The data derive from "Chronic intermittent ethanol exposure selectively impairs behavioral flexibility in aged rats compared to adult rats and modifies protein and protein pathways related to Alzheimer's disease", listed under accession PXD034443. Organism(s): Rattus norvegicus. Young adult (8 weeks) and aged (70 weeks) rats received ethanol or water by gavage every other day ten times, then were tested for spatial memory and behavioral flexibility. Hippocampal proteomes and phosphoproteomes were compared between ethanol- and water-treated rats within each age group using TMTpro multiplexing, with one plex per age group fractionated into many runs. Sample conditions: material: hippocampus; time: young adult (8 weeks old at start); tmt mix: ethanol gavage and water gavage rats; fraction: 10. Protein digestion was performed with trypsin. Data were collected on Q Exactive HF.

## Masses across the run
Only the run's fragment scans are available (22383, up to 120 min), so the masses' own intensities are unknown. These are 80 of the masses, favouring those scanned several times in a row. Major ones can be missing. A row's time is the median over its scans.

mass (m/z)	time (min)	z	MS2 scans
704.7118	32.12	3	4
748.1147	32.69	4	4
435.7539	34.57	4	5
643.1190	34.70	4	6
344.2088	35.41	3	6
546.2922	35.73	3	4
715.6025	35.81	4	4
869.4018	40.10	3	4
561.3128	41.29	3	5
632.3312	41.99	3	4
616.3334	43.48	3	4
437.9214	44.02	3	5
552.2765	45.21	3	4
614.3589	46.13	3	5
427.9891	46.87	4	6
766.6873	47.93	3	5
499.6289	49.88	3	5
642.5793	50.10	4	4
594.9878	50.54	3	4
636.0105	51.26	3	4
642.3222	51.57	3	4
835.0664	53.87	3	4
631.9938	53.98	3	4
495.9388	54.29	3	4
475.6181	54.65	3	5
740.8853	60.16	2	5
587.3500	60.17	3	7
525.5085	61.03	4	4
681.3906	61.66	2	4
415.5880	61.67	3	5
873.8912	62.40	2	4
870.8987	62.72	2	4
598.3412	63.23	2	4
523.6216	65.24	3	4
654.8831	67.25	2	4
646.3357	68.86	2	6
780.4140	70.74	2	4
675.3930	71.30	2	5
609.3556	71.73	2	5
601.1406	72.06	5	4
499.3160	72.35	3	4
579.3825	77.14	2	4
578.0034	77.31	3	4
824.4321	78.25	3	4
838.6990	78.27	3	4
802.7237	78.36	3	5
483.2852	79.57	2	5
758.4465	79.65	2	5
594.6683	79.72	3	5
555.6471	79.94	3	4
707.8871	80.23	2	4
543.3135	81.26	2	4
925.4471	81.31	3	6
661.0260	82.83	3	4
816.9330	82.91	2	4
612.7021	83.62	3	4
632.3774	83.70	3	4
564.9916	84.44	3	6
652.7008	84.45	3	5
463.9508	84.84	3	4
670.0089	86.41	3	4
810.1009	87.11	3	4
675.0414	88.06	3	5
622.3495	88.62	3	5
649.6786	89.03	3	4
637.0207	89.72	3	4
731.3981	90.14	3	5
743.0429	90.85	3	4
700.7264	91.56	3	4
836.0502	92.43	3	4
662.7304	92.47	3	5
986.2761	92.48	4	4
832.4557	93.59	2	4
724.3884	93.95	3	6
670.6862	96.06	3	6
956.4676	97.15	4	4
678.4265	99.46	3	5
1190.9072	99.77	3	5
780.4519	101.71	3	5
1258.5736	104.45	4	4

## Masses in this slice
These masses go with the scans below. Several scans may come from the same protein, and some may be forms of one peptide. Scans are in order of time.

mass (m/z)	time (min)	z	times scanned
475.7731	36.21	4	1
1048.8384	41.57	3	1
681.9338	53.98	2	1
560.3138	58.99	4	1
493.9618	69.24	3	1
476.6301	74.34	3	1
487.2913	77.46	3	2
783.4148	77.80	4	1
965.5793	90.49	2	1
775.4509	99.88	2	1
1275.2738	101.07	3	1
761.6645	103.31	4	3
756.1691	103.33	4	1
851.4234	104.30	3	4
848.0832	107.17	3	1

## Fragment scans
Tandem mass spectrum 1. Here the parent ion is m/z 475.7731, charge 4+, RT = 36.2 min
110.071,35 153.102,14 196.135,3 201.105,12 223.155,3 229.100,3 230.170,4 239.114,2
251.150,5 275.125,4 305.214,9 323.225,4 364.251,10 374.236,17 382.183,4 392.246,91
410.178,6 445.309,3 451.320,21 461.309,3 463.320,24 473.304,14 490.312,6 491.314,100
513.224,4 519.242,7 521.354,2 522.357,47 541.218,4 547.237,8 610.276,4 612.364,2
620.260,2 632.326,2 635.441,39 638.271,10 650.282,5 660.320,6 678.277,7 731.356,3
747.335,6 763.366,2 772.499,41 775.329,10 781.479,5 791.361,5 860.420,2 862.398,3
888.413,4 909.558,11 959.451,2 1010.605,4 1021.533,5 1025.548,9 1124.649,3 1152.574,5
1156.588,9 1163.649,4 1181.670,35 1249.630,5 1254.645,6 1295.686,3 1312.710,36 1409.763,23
Match: (tmtpro)-SVPMGNTHHLAK(tmtpro) (confidence 99%)
Matched peaks: y_1 (451.32) | y_2 (522.36) | y_3 (635.44) | y_4 (772.50) | y_5 (909.56) | y_6 (1010.61) | y_7 (1124.65) | y_8 (1181.67) | y_9 (1312.71) | y_10 (1409.76) | b_1 (392.25) | b_2 (491.31) | y_8-H2O (1163.65) | y_9-NH3 (1295.69) | b_2-H2O (473.30) | a_1 (364.25) | a_2 (463.32) | PM-CO internal (201.11) | HL-CO internal (223.16) | PM internal (229.10) | TH internal (239.11) | HL internal (251.15) | HH internal (275.13) | GNTH internal (410.18) | PMGNTH internal (638.27) | immonium H (110.07) | tag ion (305.21)

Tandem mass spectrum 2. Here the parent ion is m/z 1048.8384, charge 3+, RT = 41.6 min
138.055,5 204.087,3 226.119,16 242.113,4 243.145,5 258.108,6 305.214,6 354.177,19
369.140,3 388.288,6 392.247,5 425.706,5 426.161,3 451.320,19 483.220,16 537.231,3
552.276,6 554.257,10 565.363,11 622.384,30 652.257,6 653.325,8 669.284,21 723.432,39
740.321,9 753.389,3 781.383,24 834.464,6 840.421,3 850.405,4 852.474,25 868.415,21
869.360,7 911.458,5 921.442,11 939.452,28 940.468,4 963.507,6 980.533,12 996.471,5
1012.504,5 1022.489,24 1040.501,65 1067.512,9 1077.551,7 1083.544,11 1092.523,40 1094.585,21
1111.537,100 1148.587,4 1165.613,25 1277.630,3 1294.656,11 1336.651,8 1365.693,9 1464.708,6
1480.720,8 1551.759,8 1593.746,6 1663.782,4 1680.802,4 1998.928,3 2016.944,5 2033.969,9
Match: (tmtpro)-SC(cam)TQSATAPQQEADAEANQETGNK(tmtpro) (confidence 99%)
Matched peaks: y_1 (451.32) | y_2 (565.36) | y_3 (622.38) | y_4 (723.43) | y_5 (852.47) | y_6 (980.53) | y_7 (1094.59) | y_8 (1165.61) | y_9 (1294.66) | y_10 (1365.69) | y_11 (1480.72) | y_12 (1551.76) | y_13 (1680.80) | y_16 (2033.97) | b_1 (392.25) | b_2 (552.28) | b_3 (653.33) | b_4 (781.38) | b_5 (868.42) | b_6 (939.45) | b_7 (1040.50) | b_8 (1111.54) | b_10 (1336.65) | b_11 (1464.71) | b_12 (1593.75) | y_5-H2O (834.46) | y_6-NH3 (963.51) | y_7-NH3 (1077.55) | y_8-NH3 (1148.59) | y_9-NH3 (1277.63) | y_13-NH3 (1663.78) | y_16-NH3 (2016.94) | b_5-H2O (850.41) | b_6-H2O (921.44) | b_7-H2O (1022.49) | a_4 (753.39) | a_5 (840.42) | a_6 (911.46) | a_7 (1012.50) | a_8 (1083.54) | PQ internal (226.12) | QE internal (258.11) | PQQ internal (354.18) | PQQE internal (483.22) | PQQEA internal (554.26) | PQQEAD internal (669.28) | tag ion (305.21)

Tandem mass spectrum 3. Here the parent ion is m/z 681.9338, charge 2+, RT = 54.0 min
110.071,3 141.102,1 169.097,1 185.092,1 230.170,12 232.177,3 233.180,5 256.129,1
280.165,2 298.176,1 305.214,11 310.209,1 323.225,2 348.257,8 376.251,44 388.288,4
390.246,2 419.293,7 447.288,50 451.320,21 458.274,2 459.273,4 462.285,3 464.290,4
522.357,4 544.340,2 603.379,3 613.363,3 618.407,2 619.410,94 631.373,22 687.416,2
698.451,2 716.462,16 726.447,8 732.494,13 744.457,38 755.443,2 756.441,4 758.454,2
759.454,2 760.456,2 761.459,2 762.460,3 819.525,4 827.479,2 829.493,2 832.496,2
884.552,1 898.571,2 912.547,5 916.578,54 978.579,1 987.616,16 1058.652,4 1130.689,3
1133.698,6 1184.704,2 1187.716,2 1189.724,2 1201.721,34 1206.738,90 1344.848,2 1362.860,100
Match: (tmtpro)-AAPSLPAK(tmtpro) (confidence 99%)
Matched peaks: y_1 (451.32) | y_2 (522.36) | y_3 (619.41) | y_4 (732.49) | y_5 (819.53) | y_6 (916.58) | y_7 (987.62) | b_1 (376.25) | b_2 (447.29) | b_3 (544.34) | b_4 (631.37) | b_5 (744.46) | b_7 (912.55) | y_6-H2O (898.57) | b_4-H2O (613.36) | b_5-H2O (726.45) | a_1 (348.26) | a_2 (419.29) | a_4 (603.38) | a_5 (716.46) | a_7 (884.55) | p (1362.86) | AP-CO internal (141.10) | AP internal (169.10) | PS internal (185.09) | APS internal (256.13) | PSL-H2O internal (280.17) | PSL internal (298.18) | tag ion (305.21)

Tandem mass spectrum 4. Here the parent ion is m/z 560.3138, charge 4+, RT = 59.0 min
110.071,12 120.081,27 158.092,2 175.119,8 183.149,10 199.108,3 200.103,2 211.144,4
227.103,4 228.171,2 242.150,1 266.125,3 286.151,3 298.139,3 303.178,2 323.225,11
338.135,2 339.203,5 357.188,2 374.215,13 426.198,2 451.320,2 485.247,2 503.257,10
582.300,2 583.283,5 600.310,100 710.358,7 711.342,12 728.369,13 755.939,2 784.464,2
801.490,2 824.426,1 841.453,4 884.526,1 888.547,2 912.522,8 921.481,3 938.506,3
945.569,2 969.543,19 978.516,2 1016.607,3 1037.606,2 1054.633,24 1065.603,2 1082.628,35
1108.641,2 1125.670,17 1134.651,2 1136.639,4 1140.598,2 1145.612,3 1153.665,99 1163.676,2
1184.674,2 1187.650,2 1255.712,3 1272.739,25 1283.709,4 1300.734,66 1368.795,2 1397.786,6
Match: (tmtpro)-HQTLQGLAFPLQPEAQR (confidence 99%)
Matched peaks: y_1 (175.12) | y_2 (303.18) | y_3 (374.22) | y_4 (503.26) | y_5 (600.31) | y_6 (728.37) | y_7 (841.45) | y_8 (938.51) | b_4 (784.46) | b_5 (912.52) | b_6 (969.54) | b_7 (1082.63) | b_8 (1153.67) | b_9 (1300.73) | b_10 (1397.79) | b_11++ (755.94) | y_1-NH3 (158.09) | y_2-NH3 (286.15) | y_3-NH3 (357.19) | y_4-H2O (485.25) | y_5-H2O (582.30) | y_5-NH3 (583.28) | y_6-H2O (710.36) | y_6-NH3 (711.34) | y_7-NH3 (824.43) | y_8-NH3 (921.48) | b_7-NH3 (1065.60) | b_8-NH3 (1136.64) | b_9-NH3 (1283.71) | a_5 (884.53) | a_7 (1054.63) | a_8 (1125.67) | a_9 (1272.74) | PL-CO internal (183.15) | PE-CO internal (199.11) | AQ internal (200.10) | PL internal (211.14) | PE internal (227.10) | LQ internal (242.15) | PEA internal (298.14) | PLQ internal (339.20) | QPEA internal (426.20) | immonium H (110.07) | immonium F (120.08)

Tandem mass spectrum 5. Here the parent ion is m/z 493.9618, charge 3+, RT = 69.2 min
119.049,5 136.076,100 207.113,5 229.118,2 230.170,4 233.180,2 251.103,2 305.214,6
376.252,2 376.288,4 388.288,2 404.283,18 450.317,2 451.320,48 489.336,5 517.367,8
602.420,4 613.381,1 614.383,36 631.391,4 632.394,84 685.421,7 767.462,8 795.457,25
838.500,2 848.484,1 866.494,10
Match: (tmtpro)-VLDYAYK(tmtpro) (confidence 99%)
Matched peaks: y_1 (451.32) | y_2 (614.38) | y_3 (685.42) | y_4 (848.48) | b_1 (404.28) | b_2 (517.37) | b_3 (632.39) | b_4 (795.46) | b_5 (866.49) | a_1 (376.29) | a_4 (767.46) | a_5 (838.50) | LD internal (229.12) | immonium Y (136.08) | tag ion (305.21)

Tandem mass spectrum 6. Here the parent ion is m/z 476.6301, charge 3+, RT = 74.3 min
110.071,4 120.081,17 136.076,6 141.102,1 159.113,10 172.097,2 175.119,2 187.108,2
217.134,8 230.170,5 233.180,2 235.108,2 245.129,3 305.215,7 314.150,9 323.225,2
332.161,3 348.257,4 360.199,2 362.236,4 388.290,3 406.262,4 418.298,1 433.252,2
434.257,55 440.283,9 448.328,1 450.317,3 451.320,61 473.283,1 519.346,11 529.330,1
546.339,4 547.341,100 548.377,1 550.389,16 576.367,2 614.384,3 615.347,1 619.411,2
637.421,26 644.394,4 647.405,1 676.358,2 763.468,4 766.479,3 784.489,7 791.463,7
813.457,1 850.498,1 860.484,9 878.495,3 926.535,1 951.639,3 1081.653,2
Match: (tmtpro)-EIPFSVK(tmtpro) (confidence 85%) or (tmtpro)-ELPFSVK(tmtpro) (confidence 15%)
I/L variants: identical fragment masses.
Matched peaks, assuming the first: y_1 (451.32) | y_2 (550.39) | y_3 (637.42) | y_4 (784.49) | b_1 (434.26) | b_2 (547.34) | b_3 (644.39) | b_4 (791.46) | b_5 (878.50) | y_3-H2O (619.41) | y_4-H2O (766.48) | b_2-H2O (529.33) | b_5-H2O (860.48) | a_1 (406.26) | a_2 (519.35) | a_4 (763.47) | a_5 (850.50) | SV-CO internal (159.11) | SV internal (187.11) | PF-CO internal (217.13) | FS internal (235.11) | PF internal (245.13) | PFS-H2O internal (314.15) | PFS internal (332.16) | immonium F (120.08) | tag ion (305.22)

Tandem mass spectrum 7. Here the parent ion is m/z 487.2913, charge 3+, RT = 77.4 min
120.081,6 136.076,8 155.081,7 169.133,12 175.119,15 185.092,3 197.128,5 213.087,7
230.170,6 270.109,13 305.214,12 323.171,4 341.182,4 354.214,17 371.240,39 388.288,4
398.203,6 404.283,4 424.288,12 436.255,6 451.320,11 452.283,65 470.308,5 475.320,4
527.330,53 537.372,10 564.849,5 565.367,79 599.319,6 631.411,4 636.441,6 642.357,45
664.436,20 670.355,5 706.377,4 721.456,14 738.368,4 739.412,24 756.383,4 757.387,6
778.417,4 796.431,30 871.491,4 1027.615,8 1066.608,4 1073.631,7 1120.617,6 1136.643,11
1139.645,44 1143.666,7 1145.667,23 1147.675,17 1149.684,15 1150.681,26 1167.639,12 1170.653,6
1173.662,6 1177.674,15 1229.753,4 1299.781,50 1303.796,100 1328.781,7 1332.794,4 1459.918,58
Match: (tmtpro)-FLVGPDGVPVR (confidence 99%)
Matched peaks: y_1 (175.12) | y_3 (371.24) | y_4 (470.31) | y_5 (527.33) | y_6 (642.36) | y_7 (739.41) | y_8 (796.43) | b_1 (452.28) | b_2 (565.37) | b_3 (664.44) | b_4 (721.46) | y_3-NH3 (354.21) | y_8-H2O (778.42) | a_1 (424.29) | a_2 (537.37) | a_3 (636.44) | GP internal (155.08) | VP-CO internal (169.13) | PD-CO internal (185.09) | VP internal (197.13) | PD internal (213.09) | GPD internal (270.11) | immonium F (120.08) | tag ion (305.21)

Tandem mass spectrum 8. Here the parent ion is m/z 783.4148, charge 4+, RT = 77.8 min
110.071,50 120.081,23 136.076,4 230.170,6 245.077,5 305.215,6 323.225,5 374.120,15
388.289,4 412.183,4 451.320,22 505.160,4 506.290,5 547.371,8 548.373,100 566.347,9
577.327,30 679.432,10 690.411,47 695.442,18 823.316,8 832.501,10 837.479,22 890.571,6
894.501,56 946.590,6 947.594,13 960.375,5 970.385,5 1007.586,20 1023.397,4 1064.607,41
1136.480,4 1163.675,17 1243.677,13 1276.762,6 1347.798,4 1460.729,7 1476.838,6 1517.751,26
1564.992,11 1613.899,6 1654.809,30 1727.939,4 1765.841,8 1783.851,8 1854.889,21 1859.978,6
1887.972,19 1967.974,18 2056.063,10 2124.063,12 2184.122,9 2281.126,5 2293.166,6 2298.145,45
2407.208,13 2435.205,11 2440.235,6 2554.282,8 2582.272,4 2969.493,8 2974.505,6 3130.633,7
Match: (tmtpro)-SNAIFGLGVLAEHGGC(cam)PAQDHFPK(tmtpro) (confidence 99%)
Matched peaks: y_1 (451.32) | y_2 (548.37) | y_3 (695.44) | y_4 (832.50) | y_8 (1243.68) | y_10 (1460.73) | y_11 (1517.75) | y_12 (1654.81) | y_13 (1783.85) | y_14 (1854.89) | y_15 (1967.97) | y_17 (2124.06) | b_2 (506.29) | b_3 (577.33) | b_4 (690.41) | b_5 (837.48) | b_6 (894.50) | b_7 (1007.59) | b_8 (1064.61) | b_9 (1163.68) | b_10 (1276.76) | b_11 (1347.80) | b_12 (1476.84) | b_13 (1613.90) | b_15 (1727.94) | b_16 (1887.97) | b_18 (2056.06) | b_19 (2184.12) | y_13-H2O (1765.84) | b_20-H2O (2281.13) | a_16 (1859.98) | p (3130.63) | PAQD internal (412.18) | immonium H (110.07) | immonium F (120.08) | tag ion (305.22)

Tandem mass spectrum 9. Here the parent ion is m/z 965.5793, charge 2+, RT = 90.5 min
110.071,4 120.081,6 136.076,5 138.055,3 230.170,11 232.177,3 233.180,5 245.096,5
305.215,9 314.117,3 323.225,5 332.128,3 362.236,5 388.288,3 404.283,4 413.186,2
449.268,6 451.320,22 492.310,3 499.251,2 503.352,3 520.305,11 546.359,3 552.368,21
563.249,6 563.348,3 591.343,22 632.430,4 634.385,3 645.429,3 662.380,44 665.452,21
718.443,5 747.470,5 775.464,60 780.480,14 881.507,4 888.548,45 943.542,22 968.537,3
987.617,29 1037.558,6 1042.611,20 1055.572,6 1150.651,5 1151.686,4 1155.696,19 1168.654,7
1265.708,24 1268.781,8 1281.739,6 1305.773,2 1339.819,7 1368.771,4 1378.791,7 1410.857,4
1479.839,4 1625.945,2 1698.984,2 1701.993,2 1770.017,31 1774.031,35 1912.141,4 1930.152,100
Match: (tmtpro)-GSAAAIIVYDITK(tmtpro) (confidence 99%)
Matched peaks: y_1 (451.32) | y_2 (552.37) | y_3 (665.45) | y_4 (780.48) | y_5 (943.54) | y_6 (1042.61) | y_7 (1155.70) | y_8 (1268.78) | y_9 (1339.82) | y_10 (1410.86) | b_1 (362.24) | b_2 (449.27) | b_3 (520.31) | b_4 (591.34) | b_5 (662.38) | b_6 (775.46) | b_7 (888.55) | b_8 (987.62) | b_10 (1265.71) | b_11 (1378.79) | b_12 (1479.84) | a_3 (492.31) | a_4 (563.35) | a_5 (634.39) | a_6 (747.47) | p (1930.15) | immonium Y (136.08) | tag ion (305.22)

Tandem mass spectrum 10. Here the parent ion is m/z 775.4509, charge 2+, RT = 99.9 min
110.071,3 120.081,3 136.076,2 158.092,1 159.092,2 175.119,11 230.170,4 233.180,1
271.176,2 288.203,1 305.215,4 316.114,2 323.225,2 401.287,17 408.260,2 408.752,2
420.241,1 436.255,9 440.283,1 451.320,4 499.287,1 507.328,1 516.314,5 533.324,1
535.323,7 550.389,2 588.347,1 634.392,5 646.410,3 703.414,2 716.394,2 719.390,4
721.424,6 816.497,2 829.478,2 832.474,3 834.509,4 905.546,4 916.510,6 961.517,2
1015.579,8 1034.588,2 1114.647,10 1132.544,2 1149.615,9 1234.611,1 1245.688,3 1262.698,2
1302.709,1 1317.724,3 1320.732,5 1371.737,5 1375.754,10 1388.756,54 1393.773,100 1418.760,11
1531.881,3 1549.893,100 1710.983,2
Match: (tmtpro)-MVVSIAEDLLR (confidence 99%)
Matched peaks: y_1 (175.12) | y_2 (288.20) | y_3 (401.29) | y_4 (516.31) | y_6 (716.39) | y_7 (829.48) | y_8 (916.51) | y_9 (1015.58) | y_10 (1114.65) | b_1 (436.26) | b_2 (535.32) | b_3 (634.39) | b_4 (721.42) | b_5 (834.51) | b_6 (905.55) | b_7 (1034.59) | b_8 (1149.62) | b_9 (1262.70) | y_1-NH3 (158.09) | y_2-NH3 (271.18) | y_4-NH3 (499.29) | b_4-H2O (703.41) | b_5-H2O (816.50) | a_1 (408.26) | a_2 (507.33) | p (1549.89) | AED internal (316.11) | tag ion (305.22)

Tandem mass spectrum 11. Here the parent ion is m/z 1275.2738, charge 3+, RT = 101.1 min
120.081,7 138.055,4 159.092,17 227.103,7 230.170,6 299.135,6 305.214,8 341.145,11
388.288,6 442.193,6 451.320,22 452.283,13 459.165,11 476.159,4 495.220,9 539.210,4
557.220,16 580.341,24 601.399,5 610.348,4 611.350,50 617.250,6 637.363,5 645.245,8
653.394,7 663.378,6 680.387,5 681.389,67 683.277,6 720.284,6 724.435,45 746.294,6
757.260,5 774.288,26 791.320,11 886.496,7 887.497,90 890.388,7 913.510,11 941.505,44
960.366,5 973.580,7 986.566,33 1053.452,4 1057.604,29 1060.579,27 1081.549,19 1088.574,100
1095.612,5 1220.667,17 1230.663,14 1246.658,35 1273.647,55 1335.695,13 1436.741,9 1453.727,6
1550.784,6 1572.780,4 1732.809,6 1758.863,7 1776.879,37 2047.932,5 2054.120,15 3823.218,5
Match: (tmtpro)-FQTPYFWPSNC(cam)WEPENTDYAVYLC(cam)K(tmtpro) (confidence 99%)
Matched peaks: y_1 (451.32) | y_2 (611.35) | y_3 (724.44) | y_4 (887.50) | y_5 (986.57) | y_6 (1057.60) | y_7 (1220.67) | y_8 (1335.70) | y_9 (1436.74) | y_10 (1550.78) | y_12 (1776.88) | b_1 (452.28) | b_2 (580.34) | b_3 (681.39) | b_5 (941.51) | b_6 (1088.57) | b_10 (1572.78) | b_11 (1732.81) | b_13 (2047.93) | y_12-H2O (1758.86) | b_3-H2O (663.38) | a_3 (653.39) | a_5 (913.51) | a_6 (1060.58) | EP internal (227.10) | PSN internal (299.14) | PEN internal (341.15) | PENT internal (442.19) | PSNC(cam) internal (459.17) | C(cam)WE internal (476.16) | PENTD internal (557.22) | PSNC(cam)W internal (645.25) | PENTDY internal (720.28) | PSNC(cam)WE internal (774.29) | immonium F (120.08) | immonium W (159.09) | tag ion (305.21)

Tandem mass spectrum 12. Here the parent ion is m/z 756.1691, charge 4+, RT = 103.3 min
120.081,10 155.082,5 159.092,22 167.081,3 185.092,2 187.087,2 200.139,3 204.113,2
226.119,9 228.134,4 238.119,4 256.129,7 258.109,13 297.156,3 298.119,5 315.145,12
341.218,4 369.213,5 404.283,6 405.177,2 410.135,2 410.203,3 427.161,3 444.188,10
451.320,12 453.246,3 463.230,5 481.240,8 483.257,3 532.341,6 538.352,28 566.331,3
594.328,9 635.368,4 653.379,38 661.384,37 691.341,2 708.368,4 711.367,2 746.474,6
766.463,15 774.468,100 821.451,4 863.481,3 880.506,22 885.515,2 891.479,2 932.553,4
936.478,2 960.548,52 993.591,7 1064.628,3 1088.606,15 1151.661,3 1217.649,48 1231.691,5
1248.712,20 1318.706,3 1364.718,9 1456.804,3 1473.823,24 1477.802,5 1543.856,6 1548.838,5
Match: (tmtpro)-VQEIWQEFLAPGAPSAINLDSK(tmtpro) (confidence 99%)
Matched peaks: y_1 (451.32) | y_2 (538.35) | y_3 (653.38) | y_4 (766.46) | y_5 (880.51) | y_6 (993.59) | y_7 (1064.63) | y_8 (1151.66) | y_9 (1248.71) | y_12 (1473.82) | b_1 (404.28) | b_2 (532.34) | b_3 (661.38) | b_4 (774.47) | b_5 (960.55) | b_6 (1088.61) | b_7 (1217.65) | b_8 (1364.72) | b_9 (1477.80) | b_10 (1548.84) | y_3-H2O (635.37) | y_5-NH3 (863.48) | y_9-NH3 (1231.69) | y_12-NH3 (1456.80) | a_4 (746.47) | a_5 (932.55) | PG internal (155.08) | PS-H2O internal (167.08) | PS internal (185.09) | IN-CO internal (200.14) | APG internal (226.12) | IN internal (228.13) | APS-H2O internal (238.12) | APS internal (256.13) | QE internal (258.11) | APGA internal (297.16) | WQ internal (315.15) | INL internal (341.22) | PSAI internal (369.21) | QEF internal (405.18) | PGAPS internal (410.20) | WQE internal (444.19) | PGAPSA internal (481.24) | PSAIN internal (483.26) | immonium F (120.08) | immonium W (159.09)

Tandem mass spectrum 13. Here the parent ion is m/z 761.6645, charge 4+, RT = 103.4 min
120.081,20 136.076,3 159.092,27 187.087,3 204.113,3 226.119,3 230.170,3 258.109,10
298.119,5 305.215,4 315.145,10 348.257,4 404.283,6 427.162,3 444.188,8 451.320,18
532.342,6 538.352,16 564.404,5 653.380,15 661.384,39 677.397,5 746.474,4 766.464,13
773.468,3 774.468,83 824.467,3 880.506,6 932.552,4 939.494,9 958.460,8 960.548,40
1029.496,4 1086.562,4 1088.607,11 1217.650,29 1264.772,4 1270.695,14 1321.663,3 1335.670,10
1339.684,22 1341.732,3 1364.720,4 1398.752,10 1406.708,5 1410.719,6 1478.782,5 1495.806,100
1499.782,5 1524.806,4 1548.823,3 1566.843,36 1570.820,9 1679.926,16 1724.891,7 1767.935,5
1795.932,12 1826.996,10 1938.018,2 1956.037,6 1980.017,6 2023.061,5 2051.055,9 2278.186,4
Match: not identified

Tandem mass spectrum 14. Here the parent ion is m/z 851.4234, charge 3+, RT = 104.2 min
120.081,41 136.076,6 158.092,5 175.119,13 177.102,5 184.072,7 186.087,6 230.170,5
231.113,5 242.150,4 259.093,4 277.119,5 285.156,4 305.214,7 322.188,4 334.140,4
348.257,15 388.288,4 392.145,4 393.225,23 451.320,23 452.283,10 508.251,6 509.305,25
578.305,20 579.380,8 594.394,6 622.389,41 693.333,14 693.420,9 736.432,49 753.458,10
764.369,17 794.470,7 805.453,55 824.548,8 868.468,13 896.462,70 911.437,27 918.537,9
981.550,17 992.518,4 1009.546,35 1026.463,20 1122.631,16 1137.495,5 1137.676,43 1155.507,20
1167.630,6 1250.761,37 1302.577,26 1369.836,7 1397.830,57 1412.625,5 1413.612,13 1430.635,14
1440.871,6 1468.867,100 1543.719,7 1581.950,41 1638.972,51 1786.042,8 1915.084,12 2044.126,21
Match: (tmtpro)-FGINC(cam)LIQFEDFAN(deam)ANAFR (confidence 70%) or (tmtpro)-FGINC(cam)LIQFEDFANAN(deam)AFR (confidence 30%)
The fragments leave the site open.
Matched peaks, assuming the first: y_1 (175.12) | y_2 (322.19) | y_3 (393.23) | y_5 (578.31) | y_6 (693.33) | y_7 (764.37) | y_8 (911.44) | y_9 (1026.46) | y_10 (1155.51) | y_11 (1302.58) | y_12 (1430.64) | y_13 (1543.72) | b_1 (452.28) | b_2 (509.31) | b_3 (622.39) | b_4 (736.43) | b_5 (896.46) | b_6 (1009.55) | b_7 (1122.63) | y_1-NH3 (158.09) | y_10-H2O (1137.50) | y_12-H2O (1412.63) | y_12-NH3 (1413.61) | b_6-NH3 (992.52) | a_3 (594.39) | a_5 (868.47) | a_6 (981.55) | AN internal (186.09) | IQ internal (242.15) | FE internal (277.12) | GIN internal (285.16) | DFA internal (334.14) | FED internal (392.15) | immonium F (120.08) | tag ion (305.21)

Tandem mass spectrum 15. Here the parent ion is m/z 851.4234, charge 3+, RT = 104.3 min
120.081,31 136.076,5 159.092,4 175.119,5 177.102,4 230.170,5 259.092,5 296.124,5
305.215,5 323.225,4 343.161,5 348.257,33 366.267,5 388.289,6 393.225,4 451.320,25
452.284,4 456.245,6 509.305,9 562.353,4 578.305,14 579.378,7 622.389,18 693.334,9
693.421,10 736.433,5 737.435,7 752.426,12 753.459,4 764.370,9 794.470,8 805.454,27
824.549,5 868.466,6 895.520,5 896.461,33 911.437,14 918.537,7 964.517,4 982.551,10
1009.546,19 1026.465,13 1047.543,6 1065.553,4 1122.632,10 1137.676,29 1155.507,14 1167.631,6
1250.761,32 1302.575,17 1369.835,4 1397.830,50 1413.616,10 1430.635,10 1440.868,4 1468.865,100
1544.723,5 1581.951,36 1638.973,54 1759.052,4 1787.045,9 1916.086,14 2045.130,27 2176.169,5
Match: (tmtpro)-FGINC(cam)LIQFEDFAN(deam)ANAFR (confidence 98%)
Matched peaks: y_1 (175.12) | y_3 (393.23) | y_5 (578.31) | y_6 (693.33) | y_7 (764.37) | y_8 (911.44) | y_9 (1026.47) | y_10 (1155.51) | y_11 (1302.58) | y_12 (1430.64) | b_1 (452.28) | b_2 (509.31) | b_3 (622.39) | b_4 (736.43) | b_5 (896.46) | b_6 (1009.55) | b_7 (1122.63) | y_12-NH3 (1413.62) | a_5 (868.47) | immonium F (120.08) | tag ion (305.22)

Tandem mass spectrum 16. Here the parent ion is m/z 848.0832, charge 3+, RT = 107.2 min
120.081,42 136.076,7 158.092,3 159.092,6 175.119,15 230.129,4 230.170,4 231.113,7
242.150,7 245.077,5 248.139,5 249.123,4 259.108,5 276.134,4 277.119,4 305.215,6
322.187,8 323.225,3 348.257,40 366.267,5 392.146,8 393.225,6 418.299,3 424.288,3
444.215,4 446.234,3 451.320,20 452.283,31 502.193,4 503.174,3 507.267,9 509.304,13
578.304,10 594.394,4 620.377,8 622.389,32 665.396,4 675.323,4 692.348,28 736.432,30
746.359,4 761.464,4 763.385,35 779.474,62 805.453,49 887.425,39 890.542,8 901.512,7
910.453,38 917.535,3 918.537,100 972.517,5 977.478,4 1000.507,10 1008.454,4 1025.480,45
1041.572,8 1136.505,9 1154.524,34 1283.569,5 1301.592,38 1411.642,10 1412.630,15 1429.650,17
Against scan 15, this peptide measures about 10.02 Da lighter. Recurring here: scan 15's b_1, b_2, b_3, b_4, y_1, y_3 and y_5.
Match: (tmtpro)-FGINC(triox)LIQFEDFANANAFR (confidence 90%)
Matched peaks: y_1 (175.12) | y_2 (322.19) | y_3 (393.23) | y_4 (507.27) | y_5 (578.30) | y_6 (692.35) | y_7 (763.39) | y_8 (910.45) | y_9 (1025.48) | y_10 (1154.52) | y_11 (1301.59) | y_12 (1429.65) | b_1 (452.28) | b_2 (509.30) | b_3 (622.39) | b_4 (736.43) | b_5 (887.43) | b_6 (1000.51) | y_1-NH3 (158.09) | y_6-NH3 (675.32) | y_7-NH3 (746.36) | y_9-NH3 (1008.45) | y_10-H2O (1136.51) | y_12-H2O (1411.64) | y_12-NH3 (1412.63) | a_1 (424.29) | a_3 (594.39) | a_6 (972.52) | IQ internal (242.15) | ED internal (245.08) | QF-CO internal (248.14) | FE-CO internal (249.12) | FE-H2O internal (259.11) | QF internal (276.13) | FE internal (277.12) | FED internal (392.15) | immonium F (120.08) | tag ion (305.22)

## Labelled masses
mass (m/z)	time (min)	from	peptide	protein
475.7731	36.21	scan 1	(tmtpro)-SVPMGNTHHLAK(tmtpro)	Ipo4
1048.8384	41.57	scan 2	(tmtpro)-SC(cam)TQSATAPQQEADAEANQETGNK(tmtpro)	Zmynd8
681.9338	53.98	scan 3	(tmtpro)-AAPSLPAK(tmtpro)	Nolc1
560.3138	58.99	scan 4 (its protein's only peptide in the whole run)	(tmtpro)-HQTLQGLAFPLQPEAQR	Twf2 (rests on one peptide)
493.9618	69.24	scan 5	(tmtpro)-VLDYAYK(tmtpro)	Me3
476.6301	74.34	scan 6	(tmtpro)-EIPFSVK(tmtpro)	Zmynd8
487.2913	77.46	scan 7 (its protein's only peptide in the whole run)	(tmtpro)-FLVGPDGVPVR	Gpx1 (rests on one peptide)
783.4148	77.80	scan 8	(tmtpro)-SNAIFGLGVLAEHGGC(cam)PAQDHFPK(tmtpro)	Ipo4
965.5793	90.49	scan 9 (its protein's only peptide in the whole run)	(tmtpro)-GSAAAIIVYDITK(tmtpro)	Rab22a (rests on one peptide)
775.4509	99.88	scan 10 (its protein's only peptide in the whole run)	(tmtpro)-MVVSIAEDLLR	Heatr5b (rests on one peptide)
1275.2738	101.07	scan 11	(tmtpro)-FQTPYFWPSNC(cam)WEPENTDYAVYLC(cam)K(tmtpro)	Rgs7
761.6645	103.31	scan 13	unknown	-
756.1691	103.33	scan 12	(tmtpro)-VQEIWQEFLAPGAPSAINLDSK(tmtpro)	Rgs7
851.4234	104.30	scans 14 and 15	(tmtpro)-FGINC(cam)LIQFEDFAN(deam)ANAFR	Me3
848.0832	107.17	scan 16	(tmtpro)-FGINC(triox)LIQFEDFANANAFR	Me3

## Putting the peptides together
- Scans 1 and 8: 2 peptides of Importin 4 (Predicted), isoform CRA_b (Ipo4, A6KH24). These scans cover residues 446-457 and 917-940 of its 1081 residues.
- Scans 2 and 6: 2 peptides of Zinc finger, MYND-type containing 8 (Zmynd8, A0A8I5XZV4). These scans cover residues 358-364 and 1102-1125 of its 1267 residues.
- Scans 5, 14, 15 and 16: 2 peptides of Malic enzyme (Me3, A0A0G2K4C6). These scans cover residues 325-343 and 606-612 of its 658 residues.
- Scans 11 and 12: 2 peptides of Regulator of G-protein signaling 7 (Rgs7, P49803). These scans cover residues 110-134 and 381-402 of its 477 residues.